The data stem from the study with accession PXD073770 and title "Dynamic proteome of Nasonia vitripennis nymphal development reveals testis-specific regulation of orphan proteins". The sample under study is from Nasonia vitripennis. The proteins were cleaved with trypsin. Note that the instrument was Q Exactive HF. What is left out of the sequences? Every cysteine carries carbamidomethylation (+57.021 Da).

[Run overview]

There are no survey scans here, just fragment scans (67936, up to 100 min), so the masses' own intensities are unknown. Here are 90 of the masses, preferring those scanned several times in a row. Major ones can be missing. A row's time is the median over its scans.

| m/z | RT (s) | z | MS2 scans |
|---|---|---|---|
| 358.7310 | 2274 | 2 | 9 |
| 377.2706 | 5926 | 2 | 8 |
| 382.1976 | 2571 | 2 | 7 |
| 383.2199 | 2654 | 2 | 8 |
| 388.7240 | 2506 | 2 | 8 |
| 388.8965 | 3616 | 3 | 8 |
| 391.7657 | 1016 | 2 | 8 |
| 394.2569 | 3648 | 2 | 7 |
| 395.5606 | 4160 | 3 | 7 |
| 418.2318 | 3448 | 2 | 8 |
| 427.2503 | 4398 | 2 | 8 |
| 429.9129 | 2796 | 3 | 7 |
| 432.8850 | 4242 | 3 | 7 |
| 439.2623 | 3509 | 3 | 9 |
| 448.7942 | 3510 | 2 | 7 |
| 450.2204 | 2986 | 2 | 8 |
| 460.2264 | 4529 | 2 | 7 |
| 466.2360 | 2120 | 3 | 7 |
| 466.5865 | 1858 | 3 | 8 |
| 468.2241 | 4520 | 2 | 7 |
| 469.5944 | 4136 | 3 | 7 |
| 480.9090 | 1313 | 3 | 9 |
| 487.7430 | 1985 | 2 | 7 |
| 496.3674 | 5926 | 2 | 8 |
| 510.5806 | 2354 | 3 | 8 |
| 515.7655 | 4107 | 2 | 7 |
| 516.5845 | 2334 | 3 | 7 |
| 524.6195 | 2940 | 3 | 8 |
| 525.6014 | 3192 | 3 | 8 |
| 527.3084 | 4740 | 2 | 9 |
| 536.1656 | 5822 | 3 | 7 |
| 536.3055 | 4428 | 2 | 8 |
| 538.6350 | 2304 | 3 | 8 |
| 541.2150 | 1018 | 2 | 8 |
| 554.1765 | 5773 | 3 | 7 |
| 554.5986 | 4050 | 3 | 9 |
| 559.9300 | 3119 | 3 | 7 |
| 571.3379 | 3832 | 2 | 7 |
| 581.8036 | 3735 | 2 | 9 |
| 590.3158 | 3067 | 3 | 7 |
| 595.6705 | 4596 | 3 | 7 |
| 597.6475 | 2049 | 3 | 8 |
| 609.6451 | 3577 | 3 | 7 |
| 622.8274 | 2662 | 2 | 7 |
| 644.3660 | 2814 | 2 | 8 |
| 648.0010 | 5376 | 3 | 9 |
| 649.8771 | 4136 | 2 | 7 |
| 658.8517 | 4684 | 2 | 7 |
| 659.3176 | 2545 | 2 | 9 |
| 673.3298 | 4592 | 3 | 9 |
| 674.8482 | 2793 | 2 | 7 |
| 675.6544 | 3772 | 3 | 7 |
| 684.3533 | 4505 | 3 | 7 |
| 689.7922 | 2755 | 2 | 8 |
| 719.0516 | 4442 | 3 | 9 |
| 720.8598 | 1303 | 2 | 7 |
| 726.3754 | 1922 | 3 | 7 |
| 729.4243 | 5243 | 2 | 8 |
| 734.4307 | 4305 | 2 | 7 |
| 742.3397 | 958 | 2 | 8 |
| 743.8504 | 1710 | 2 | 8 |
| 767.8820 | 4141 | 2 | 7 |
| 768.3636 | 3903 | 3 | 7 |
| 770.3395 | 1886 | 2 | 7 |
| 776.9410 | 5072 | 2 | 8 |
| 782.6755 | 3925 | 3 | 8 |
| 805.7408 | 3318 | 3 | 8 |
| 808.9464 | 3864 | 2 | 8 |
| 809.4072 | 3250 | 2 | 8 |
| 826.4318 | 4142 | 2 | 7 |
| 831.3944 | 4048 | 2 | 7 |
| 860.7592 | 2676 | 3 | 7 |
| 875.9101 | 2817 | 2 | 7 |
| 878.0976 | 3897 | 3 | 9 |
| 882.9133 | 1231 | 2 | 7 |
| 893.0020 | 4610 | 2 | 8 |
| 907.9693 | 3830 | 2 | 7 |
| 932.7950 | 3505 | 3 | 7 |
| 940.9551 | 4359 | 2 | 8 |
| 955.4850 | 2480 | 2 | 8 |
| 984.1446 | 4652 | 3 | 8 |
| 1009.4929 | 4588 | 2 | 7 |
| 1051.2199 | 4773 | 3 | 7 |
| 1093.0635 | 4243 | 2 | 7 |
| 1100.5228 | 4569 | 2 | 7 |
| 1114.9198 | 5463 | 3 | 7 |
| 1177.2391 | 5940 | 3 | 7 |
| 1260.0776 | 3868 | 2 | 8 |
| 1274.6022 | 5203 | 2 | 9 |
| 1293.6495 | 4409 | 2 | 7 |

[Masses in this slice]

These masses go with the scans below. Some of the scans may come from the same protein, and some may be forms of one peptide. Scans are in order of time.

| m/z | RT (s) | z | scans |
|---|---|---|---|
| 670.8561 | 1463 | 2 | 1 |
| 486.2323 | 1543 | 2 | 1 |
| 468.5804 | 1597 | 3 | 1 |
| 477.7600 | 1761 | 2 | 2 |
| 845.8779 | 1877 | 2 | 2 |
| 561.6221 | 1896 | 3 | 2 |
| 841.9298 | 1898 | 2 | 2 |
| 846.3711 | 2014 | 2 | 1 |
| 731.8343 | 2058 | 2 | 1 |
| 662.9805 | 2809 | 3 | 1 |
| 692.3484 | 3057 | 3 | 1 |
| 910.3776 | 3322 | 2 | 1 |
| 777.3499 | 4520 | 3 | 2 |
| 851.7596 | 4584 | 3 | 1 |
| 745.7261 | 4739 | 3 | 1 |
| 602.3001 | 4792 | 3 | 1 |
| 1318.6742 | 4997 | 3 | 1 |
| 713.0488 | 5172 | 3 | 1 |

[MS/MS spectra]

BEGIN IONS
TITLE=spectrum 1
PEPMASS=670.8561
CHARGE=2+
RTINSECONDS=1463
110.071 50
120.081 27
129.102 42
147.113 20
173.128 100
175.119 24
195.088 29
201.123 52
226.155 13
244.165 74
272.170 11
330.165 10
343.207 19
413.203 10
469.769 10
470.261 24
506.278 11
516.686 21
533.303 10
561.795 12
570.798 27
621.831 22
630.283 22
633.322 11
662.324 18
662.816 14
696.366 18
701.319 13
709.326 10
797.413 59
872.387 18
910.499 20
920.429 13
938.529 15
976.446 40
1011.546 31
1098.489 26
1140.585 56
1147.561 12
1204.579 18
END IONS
Peak assignments:
mz,ion
175.12,y1
533.30,y4
696.37,y5
797.41,y6
910.50,y7
1011.55,y8
506.28,y8++
1140.59,y9
570.80,y9++
201.12,b2
330.17,b3
561.80,y9-H2O++
413.20,b4-H2O
173.13,a2
First choice: TVETITYKTER
Assignment confidence: 0.99
Other possibilities: -
Further peaks fit a co-eluting peptide: HGNLASEYPEPK (2+), giving y1 147.11, b2 195.09, y2 244.17, y4 470.26, y5 633.32, b7 709.33, b8 872.39, y8 920.43, b10 1098.49, y10 1147.56, y11 1204.58

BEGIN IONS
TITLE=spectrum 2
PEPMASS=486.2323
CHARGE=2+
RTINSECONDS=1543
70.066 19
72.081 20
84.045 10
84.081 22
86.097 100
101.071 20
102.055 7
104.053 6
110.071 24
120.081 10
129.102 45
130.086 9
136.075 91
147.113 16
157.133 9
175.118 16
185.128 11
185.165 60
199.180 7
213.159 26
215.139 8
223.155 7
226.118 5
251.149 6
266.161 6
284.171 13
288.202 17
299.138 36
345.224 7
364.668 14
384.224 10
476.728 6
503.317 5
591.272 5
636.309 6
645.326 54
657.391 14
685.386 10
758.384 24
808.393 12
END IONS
Peak assignments:
mz,ion
175.12,y1
345.22,y3
645.33,y6
808.39,y7
299.14,a2
72.08,immonium V
84.05,immonium Q-NH3
101.07,immonium Q
136.08,immonium Y
First choice: YYGQDAVR
Assignment confidence: 0.99
Other possibilities: -

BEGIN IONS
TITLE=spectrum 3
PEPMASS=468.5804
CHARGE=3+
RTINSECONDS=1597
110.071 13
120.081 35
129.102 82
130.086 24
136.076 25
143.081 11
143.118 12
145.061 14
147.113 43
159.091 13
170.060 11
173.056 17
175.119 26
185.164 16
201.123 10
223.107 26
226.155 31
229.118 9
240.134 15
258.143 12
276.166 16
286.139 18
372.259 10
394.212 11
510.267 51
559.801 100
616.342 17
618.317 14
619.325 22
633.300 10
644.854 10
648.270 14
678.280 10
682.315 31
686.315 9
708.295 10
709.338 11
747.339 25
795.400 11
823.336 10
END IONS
Peak assignments:
mz,ion
147.11,y1
372.26,y3
510.27,y8++
559.80,y9++
616.34,y10++
644.85,y11++
173.06,b2
286.14,b3
129.10,y1-H2O
130.09,y1-NH3
145.06,a2
258.14,a3
226.16,PK internal
120.08,immonium F
First choice: DGLVFRDDNPKK
Assignment confidence: 0.99
Other possibilities: -

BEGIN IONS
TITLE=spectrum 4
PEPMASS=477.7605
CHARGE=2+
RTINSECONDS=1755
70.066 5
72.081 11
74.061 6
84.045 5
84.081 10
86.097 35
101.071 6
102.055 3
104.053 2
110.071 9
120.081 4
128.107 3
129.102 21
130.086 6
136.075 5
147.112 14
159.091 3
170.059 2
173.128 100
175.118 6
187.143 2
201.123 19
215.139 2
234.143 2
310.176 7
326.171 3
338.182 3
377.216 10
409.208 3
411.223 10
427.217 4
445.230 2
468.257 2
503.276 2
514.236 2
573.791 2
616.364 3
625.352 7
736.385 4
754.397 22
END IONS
Against scan 1, this peptide measures about 386.19 Da lighter. The peaks in common include that scan's b2. Shifted by that mass: that scan's y4 to 147.11 (y1 here), y5 to 310.18 (y2 here), y6 to 411.22 (y3 here), y8 to 625.35 (y5 here), y9 to 754.40 (y6 here).
Peak assignments:
mz,ion
147.11,y1
310.18,y2
411.22,y3
625.35,y5
754.40,y6
201.12,b2
129.10,y1-H2O
130.09,y1-NH3
736.39,y6-H2O
74.06,a1
173.13,a2
187.14,TI-CO internal
215.14,TI internal
445.23,ETIT internal
72.08,immonium V
84.05,immonium E-H2O
84.08,immonium K-NH3
86.10,immonium L/I
102.06,immonium E
136.08,immonium Y
First choice: TVETITYK
Assignment confidence: 0.99
Other possibilities: -

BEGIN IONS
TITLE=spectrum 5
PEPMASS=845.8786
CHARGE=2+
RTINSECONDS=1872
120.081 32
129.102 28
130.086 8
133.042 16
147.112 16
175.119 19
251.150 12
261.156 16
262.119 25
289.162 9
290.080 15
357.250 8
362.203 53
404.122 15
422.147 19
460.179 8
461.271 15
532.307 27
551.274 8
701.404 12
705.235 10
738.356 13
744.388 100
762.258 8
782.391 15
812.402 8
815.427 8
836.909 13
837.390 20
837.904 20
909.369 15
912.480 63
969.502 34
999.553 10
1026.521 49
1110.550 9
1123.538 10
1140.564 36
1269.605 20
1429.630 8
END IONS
Peak assignments:
mz,ion
147.11,y1
261.16,y2
362.20,y3
461.27,y4
532.31,y5
744.39,y7
815.43,y8
912.48,y9
969.50,y10
1026.52,y11
1140.56,y12
1269.61,y13
1429.63,y14
262.12,b2
422.15,b3
129.10,y1-H2O
130.09,y1-NH3
1123.54,y12-NH3
705.24,b6-NH3
762.26,b7-NH3
290.08,CE internal
404.12,NCE internal
120.08,immonium F
133.04,immonium C(cam)
First choice: FNCENGGPAPDAVTNK
Assignment confidence: 0.99
Other possibilities: -

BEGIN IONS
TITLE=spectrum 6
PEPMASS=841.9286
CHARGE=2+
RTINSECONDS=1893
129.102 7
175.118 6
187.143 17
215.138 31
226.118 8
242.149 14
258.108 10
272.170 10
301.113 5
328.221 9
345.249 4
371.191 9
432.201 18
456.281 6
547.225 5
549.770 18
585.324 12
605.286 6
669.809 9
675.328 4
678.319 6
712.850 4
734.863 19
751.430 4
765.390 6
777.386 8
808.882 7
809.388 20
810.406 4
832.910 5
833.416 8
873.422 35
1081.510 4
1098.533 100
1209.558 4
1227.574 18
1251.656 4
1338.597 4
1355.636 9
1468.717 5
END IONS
Peak assignments:
mz,ion
175.12,y1
272.17,y2
432.20,y3
547.23,y4
675.33,y5
873.42,y7
1098.53,y9
549.77,y9++
1227.57,y10
1355.64,y11
678.32,y11++
1468.72,y12
734.86,y12++
215.14,b2
328.22,b3
456.28,b4
585.32,b5
1251.66,b11
1081.51,y9-NH3
1209.56,y10-H2O
605.29,y10-H2O++
1338.60,y11-NH3
669.81,y11-NH3++
187.14,a2
833.42,precursor-NH3++
226.12,PQ internal
242.15,LQ internal
258.11,QE internal
371.19,LQE internal
First choice: TLLQEPQPTKDCPR
Assignment confidence: 0.99
Other possibilities: -

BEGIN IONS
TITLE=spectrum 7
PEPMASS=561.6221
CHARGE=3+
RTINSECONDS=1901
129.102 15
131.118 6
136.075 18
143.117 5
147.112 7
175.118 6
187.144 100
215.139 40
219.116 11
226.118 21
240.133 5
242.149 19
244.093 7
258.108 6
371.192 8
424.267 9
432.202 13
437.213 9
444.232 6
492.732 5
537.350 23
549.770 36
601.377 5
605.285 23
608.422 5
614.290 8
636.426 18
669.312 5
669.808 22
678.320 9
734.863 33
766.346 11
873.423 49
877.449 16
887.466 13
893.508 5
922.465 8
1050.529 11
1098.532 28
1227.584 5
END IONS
Same neutral mass as scan 6, at another charge and at about the same time. The peaks in common include that scan's y1, y3, y7, y9, y9++, y10, y11++ and y12++.
Peak assignments:
mz,ion
175.12,y1
432.20,y3
873.42,y7
437.21,y7++
1098.53,y9
549.77,y9++
1227.58,y10
614.29,y10++
678.32,y11++
734.86,y12++
215.14,b2
492.73,y8-NH3++
605.29,y10-H2O++
669.31,y11-H2O++
669.81,y11-NH3++
187.14,a2
226.12,PQ internal
242.15,LQ internal
258.11,QE internal
371.19,LQE internal
First choice: TLLQEPQPTKDCPR
Assignment confidence: 0.99
Other possibilities: -

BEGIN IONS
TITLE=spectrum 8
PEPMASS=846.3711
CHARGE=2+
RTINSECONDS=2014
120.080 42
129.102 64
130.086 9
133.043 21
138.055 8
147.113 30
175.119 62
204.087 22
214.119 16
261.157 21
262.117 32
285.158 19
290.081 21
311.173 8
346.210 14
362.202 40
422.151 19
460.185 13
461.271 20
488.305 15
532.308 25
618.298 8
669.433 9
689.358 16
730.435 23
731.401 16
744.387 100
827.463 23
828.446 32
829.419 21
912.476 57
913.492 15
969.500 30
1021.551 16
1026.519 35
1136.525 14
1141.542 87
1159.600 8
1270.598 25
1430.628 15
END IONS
Against scan 5, this peptide measures about 0.98 Da heavier. Recurring here: that scan's y2, y3, y4, y5, y7, y9, y10 and y11. Moved by the same mass: scan 5's y12 to 1141.54, y13 to 1270.60, y14 to 1430.63.
Peak assignments:
mz,ion
147.11,y1
261.16,y2
362.20,y3
461.27,y4
532.31,y5
744.39,y7
912.48,y9
969.50,y10
1026.52,y11
1141.54,y12
1270.60,y13
1430.63,y14
262.12,b2
422.15,b3
129.10,y1-H2O
130.09,y1-NH3
290.08,CE internal
120.08,immonium F
133.04,immonium C(cam)
First choice: FNCEN(deam)GGPAPDAVTNK
Assignment confidence: 0.99
Other possibilities: -

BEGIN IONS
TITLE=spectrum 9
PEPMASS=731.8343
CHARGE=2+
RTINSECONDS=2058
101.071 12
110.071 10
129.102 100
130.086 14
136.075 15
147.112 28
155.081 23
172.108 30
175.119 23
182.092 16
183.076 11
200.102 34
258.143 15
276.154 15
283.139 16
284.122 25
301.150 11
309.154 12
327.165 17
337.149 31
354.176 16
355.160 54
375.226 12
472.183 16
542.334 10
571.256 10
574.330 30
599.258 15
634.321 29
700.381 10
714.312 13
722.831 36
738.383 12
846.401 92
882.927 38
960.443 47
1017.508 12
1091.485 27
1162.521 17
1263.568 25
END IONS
Peak assignments:
mz,ion
147.11,y1
276.15,y2
375.23,y3
634.32,y5
846.40,y7
960.44,y8
1091.49,y9
1162.52,y10
1263.57,y11
200.10,b2
301.15,b3
129.10,y1-H2O
130.09,y1-NH3
258.14,y2-H2O
182.09,b2-H2O
183.08,b2-NH3
283.14,b3-H2O
284.12,b3-NH3
354.18,b4-H2O
355.16,b4-NH3
599.26,b6-H2O
101.07,a1
172.11,a2
722.83,precursor-H2O++
472.18,PDMQ internal
571.26,PDMQV internal
First choice: QATAMNPDMQVEK
Assignment confidence: 0.99
Other possibilities: -

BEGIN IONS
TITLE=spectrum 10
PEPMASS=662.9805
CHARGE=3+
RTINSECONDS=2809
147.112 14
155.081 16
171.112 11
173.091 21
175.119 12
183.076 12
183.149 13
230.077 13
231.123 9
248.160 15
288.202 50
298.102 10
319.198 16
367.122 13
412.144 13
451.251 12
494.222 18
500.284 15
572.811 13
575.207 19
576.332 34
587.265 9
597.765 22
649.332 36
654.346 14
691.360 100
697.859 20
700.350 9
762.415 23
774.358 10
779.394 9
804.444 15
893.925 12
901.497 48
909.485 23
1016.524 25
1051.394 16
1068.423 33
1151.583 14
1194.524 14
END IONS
Peak assignments:
mz,ion
147.11,y1
248.16,y2
319.20,y3
576.33,y6
691.36,y7
804.44,y8
901.50,y9
451.25,y9++
1016.52,y10
572.81,y11++
654.35,y12++
697.86,y13++
779.39,y14++
893.93,y16++
183.08,b2-H2O
298.10,b3-H2O
412.14,b4-H2O
575.21,b5-H2O
1068.42,b9-H2O
173.09,a2
230.08,DN internal
494.22,SYKD internal
First choice: EADNYSYKDPIDGSIATK
Assignment confidence: 0.99
Other possibilities: -

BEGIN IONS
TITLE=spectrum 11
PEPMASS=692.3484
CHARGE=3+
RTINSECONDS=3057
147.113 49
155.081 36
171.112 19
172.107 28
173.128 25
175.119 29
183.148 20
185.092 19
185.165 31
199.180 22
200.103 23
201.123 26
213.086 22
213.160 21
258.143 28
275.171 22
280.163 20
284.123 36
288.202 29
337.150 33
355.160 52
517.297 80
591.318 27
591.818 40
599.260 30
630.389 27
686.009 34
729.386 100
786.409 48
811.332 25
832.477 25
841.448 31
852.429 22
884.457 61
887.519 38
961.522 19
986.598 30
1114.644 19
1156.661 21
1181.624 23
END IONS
Peak assignments:
mz,ion
147.11,y1
275.17,y2
517.30,y4
887.52,y7
1114.64,y9
729.39,y12++
786.41,y13++
200.10,b2
258.14,y2-NH3
284.12,b3-NH3
355.16,b4-NH3
599.26,b6-H2O
811.33,b8-H2O
172.11,a2
686.01,precursor-H2O+++
185.09,PD-CO internal
213.09,PD internal
First choice: QATAMNPDMQVEKIEIQK picked at isotope +1
Assignment confidence: 0.99
Other possibilities: -

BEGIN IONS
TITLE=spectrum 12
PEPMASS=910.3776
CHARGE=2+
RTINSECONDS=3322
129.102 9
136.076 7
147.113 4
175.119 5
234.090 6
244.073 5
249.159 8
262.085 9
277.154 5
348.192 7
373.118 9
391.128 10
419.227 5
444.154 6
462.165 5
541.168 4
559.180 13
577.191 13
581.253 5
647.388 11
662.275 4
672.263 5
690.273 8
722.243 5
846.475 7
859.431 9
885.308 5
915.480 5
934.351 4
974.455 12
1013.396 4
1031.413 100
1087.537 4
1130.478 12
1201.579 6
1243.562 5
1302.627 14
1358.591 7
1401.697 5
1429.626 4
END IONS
Peak assignments:
mz,ion
147.11,y1
934.35,y7
1031.41,y8
1130.48,y9
1243.56,y10
1358.59,y11
1429.63,y12
262.09,b2
391.13,b3
462.17,b4
577.19,b5
690.27,b6
129.10,y1-H2O
1013.40,y8-H2O
244.07,b2-H2O
373.12,b3-H2O
444.15,b4-H2O
559.18,b5-H2O
672.26,b6-H2O
234.09,a2
722.24,PGCEDY internal
136.08,immonium Y
First choice: CTEADLVPGCEDYYK
Assignment confidence: 0.99
Other possibilities: -

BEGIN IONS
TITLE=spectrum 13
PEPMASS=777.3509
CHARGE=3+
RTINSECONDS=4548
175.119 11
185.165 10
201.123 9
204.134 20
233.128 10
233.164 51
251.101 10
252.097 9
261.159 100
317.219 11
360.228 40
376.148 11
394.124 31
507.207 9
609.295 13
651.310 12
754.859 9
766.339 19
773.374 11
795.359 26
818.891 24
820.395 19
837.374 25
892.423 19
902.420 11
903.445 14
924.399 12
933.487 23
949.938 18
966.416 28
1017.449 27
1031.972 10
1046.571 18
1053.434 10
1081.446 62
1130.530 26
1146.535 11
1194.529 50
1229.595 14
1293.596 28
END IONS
Peak assignments:
mz,ion
204.13,y2
317.22,y3
754.86,y14++
818.89,y16++
892.42,y17++
949.94,y18++
252.10,b3-NH3
First choice: NGPYDFGAAFDGDGDRNMIIGK
Assignment confidence: 0.90
Other possibilities: -
Further peaks fit a co-eluting peptide: LFVLDEADEM(ox)LSR (2+), giving y1 175.12, b2 261.16, b3 360.23, y5 651.31, y6 766.34, y7 837.37, b8 903.45, y8 966.42, y9 1081.45, y10 1194.53, y11 1293.60

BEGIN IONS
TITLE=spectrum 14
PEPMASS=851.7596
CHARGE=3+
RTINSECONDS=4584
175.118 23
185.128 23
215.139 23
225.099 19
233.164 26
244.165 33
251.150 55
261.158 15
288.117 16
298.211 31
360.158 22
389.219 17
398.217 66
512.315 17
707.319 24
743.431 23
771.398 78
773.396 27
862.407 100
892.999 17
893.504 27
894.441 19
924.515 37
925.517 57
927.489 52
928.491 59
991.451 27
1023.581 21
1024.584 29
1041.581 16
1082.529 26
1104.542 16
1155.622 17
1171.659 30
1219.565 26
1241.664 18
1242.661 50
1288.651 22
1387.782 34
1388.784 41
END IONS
Peak assignments:
mz,ion
244.17,y2
1288.65,y12
894.44,y16++
1082.53,y19++
261.16,b2
389.22,b3
233.16,a2
First choice: IFQFTQLEQEGPFESEVGNKPK picked at isotope +1
Assignment confidence: 0.85
Other possibilities: -

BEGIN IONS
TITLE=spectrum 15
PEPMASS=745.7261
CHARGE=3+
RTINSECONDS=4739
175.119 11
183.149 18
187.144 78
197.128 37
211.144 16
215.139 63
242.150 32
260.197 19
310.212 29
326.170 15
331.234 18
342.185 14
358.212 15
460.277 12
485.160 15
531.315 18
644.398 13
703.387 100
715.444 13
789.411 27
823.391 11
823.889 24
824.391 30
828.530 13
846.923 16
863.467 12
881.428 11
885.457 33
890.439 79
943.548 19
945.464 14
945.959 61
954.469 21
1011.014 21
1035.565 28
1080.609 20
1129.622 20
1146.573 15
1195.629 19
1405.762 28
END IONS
Peak assignments:
mz,ion
260.20,y2
331.23,y3
460.28,y4
531.32,y5
644.40,y6
715.44,y7
828.53,y8
943.55,y9
1080.61,y10
1195.63,y11
1405.76,y13
703.39,y13++
789.41,y15++
846.92,y16++
890.44,y17++
954.47,y18++
1011.01,y19++
215.14,b2
881.43,y17-H2O++
945.46,y18-H2O++
945.96,y18-NH3++
197.13,b2-H2O
310.21,b3-H2O
187.14,a2
183.15,PI-CO internal
211.14,PI internal
242.15,IQ internal
326.17,DPI internal
First choice: ITIQSDGDPIDHDLALAEAIK
Assignment confidence: 0.90
Other possibilities: -

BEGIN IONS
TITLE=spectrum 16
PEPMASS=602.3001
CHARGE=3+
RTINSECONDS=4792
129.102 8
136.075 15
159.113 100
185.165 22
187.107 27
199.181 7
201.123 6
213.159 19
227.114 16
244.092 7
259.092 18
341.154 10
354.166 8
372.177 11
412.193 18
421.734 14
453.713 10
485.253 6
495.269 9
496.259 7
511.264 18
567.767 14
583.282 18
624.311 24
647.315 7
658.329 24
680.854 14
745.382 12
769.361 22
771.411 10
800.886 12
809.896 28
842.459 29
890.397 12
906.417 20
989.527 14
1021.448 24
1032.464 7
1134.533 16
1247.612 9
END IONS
Peak assignments:
mz,ion
583.28,y5
769.36,y6
906.42,y7
453.71,y7++
1021.45,y8
1134.53,y9
567.77,y9++
1247.61,y10
624.31,y10++
680.85,y11++
745.38,y12++
809.90,y13++
187.11,b2
800.89,y13-H2O++
159.11,a2
259.09,EE internal
354.17,EEI-H2O internal
372.18,EEI internal
136.08,immonium Y
First choice: SVEEILLDHWSTYGR
Assignment confidence: 0.99
Other possibilities: -

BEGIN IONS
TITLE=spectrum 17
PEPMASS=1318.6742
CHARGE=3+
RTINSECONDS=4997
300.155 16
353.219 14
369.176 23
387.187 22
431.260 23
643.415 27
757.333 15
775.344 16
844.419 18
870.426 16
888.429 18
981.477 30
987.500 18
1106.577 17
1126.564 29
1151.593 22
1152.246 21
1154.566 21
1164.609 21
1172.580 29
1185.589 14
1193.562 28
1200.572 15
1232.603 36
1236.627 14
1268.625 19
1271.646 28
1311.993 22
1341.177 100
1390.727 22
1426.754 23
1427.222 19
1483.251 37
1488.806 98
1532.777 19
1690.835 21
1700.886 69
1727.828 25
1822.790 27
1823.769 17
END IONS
Peak assignments:
mz,ion
431.26,y4
643.42,y6
1488.81,y14
1700.89,y16
1106.58,y21++
1341.18,y25++
1390.73,y26++
1483.25,y28++
1532.78,y29++
300.16,b3
775.34,b8
888.43,b9
987.50,b10
1172.58,b12
1271.65,b13
1126.56,b22++
1232.60,b24++
757.33,b8-H2O
870.43,b9-H2O
1154.57,b12-H2O
1311.99,precursor-H2O+++
First choice: ELGVSSSDLVNAVPKEDFGGLHPDPNLTYAADLVNAVK picked at isotope +2
Assignment confidence: 0.90
Other possibilities: -

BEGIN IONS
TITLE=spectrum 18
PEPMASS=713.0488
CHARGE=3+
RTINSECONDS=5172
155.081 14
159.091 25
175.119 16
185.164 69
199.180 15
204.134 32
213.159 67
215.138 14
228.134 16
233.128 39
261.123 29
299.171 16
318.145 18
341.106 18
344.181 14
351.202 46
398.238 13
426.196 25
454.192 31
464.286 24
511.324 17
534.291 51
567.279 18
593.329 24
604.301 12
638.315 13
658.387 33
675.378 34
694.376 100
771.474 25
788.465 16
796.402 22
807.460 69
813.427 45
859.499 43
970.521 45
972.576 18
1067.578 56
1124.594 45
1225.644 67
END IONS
Peak assignments:
mz,ion
204.13,y2
351.20,y3
464.29,y4
593.33,y5
694.38,y6
807.46,y7
970.52,y8
1067.58,y9
534.29,y9++
1124.59,y10
1225.64,y11
213.16,b2
511.32,b5
813.43,b8
796.40,b8-NH3
185.16,a2
155.08,GP internal
215.14,IT internal
228.13,IN internal
233.13,PY-CO internal
261.12,PY internal
299.17,INA internal
318.15,GPY internal
344.18,ITE internal
First choice: VLINAMNGVTGPYITEIFGK
Assignment confidence: 0.99
Other possibilities: -

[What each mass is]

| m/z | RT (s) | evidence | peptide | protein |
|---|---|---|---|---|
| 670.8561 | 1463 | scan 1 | TVETITYKTER | Moesin/ezrin/radixin homolog 1 (A0A7M7G4M0) |
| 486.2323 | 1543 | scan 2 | YYGQDAVR | phosphoglucomutase (alpha-D-glucose-1,6-bisphosphate-dependent) (A0A7M7LMW8) |
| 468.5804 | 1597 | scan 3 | DGLVFRDDNPKK | Chitin-binding type-2 domain-containing protein (A0A7M6UDL0) |
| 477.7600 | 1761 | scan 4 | TVETITYK | Moesin/ezrin/radixin homolog 1 (A0A7M7G4M0) |
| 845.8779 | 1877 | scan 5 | FNCENGGPAPDAVTNK | phosphoglucomutase (alpha-D-glucose-1,6-bisphosphate-dependent) (A0A7M7LMW8) |
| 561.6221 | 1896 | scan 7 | TLLQEPQPTKDCPR | Chitin-binding type-2 domain-containing protein (A0A7M6UDL0) |
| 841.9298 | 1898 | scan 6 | TLLQEPQPTKDCPR | Chitin-binding type-2 domain-containing protein (A0A7M6UDL0) |
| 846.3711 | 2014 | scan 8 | FNCEN(deam)GGPAPDAVTNK | phosphoglucomutase (alpha-D-glucose-1,6-bisphosphate-dependent) (A0A7M7LMW8) |
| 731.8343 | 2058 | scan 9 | QATAMNPDMQVEK | Moesin/ezrin/radixin homolog 1 (A0A7M7G4M0) |
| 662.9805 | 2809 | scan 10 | EADNYSYKDPIDGSIATK | phosphoglucomutase (alpha-D-glucose-1,6-bisphosphate-dependent) (A0A7M7LMW8) |
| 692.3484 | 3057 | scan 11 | QATAMNPDMQVEKIEIQK picked at isotope +1 | Moesin/ezrin/radixin homolog 1 (A0A7M7G4M0) |
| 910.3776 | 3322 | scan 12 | CTEADLVPGCEDYYK | Chitin-binding type-2 domain-containing protein (A0A7M6UDL0) |
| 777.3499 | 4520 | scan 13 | NGPYDFGAAFDGDGDRNMIIGK | phosphoglucomutase (alpha-D-glucose-1,6-bisphosphate-dependent) (A0A7M7LMW8) |
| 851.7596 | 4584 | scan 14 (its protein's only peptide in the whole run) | IFQFTQLEQEGPFESEVGNKPK picked at isotope +1 | Uncharacterized protein (A0A7M7QX20) (rests on one peptide) |
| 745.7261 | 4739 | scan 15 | ITIQSDGDPIDHDLALAEAIK | Moesin/ezrin/radixin homolog 1 (A0A7M7G4M0) |
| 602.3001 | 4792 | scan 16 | SVEEILLDHWSTYGR | phosphoglucomutase (alpha-D-glucose-1,6-bisphosphate-dependent) (A0A7M7LMW8) |
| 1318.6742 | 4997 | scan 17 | ELGVSSSDLVNAVPKEDFGGLHPDPNLTYAADLVNAVK picked at isotope +2 | phosphoglucomutase (alpha-D-glucose-1,6-bisphosphate-dependent) (A0A7M7LMW8) |
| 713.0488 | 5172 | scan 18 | VLINAMNGVTGPYITEIFGK | phosphoglucomutase (alpha-D-glucose-1,6-bisphosphate-dependent) (A0A7M7LMW8) |

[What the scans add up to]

- Scans 1, 4, 9, 11 and 15: 5 peptides of Moesin/ezrin/radixin homolog 1 (A0A7M7G4M0). These scans cover residues 1905-1915 and 1927-1965 of its 1969 residues.
- Scans 2, 5, 8, 10, 13, 16, 17 and 18: 7 peptides of phosphoglucomutase (alpha-D-glucose-1,6-bisphosphate-dependent) (100124235, A0A7M7LMW8). These scans cover residues 65-72, 131-146, 221-300, 409-423 and 471-488 of its 563 residues.
- Scans 3, 6, 7 and 12: 3 peptides of Chitin-binding type-2 domain-containing protein (100115255, A0A7M6UDL0). These scans cover residues 62-73, 88-101 and 221-235 of its 239 residues.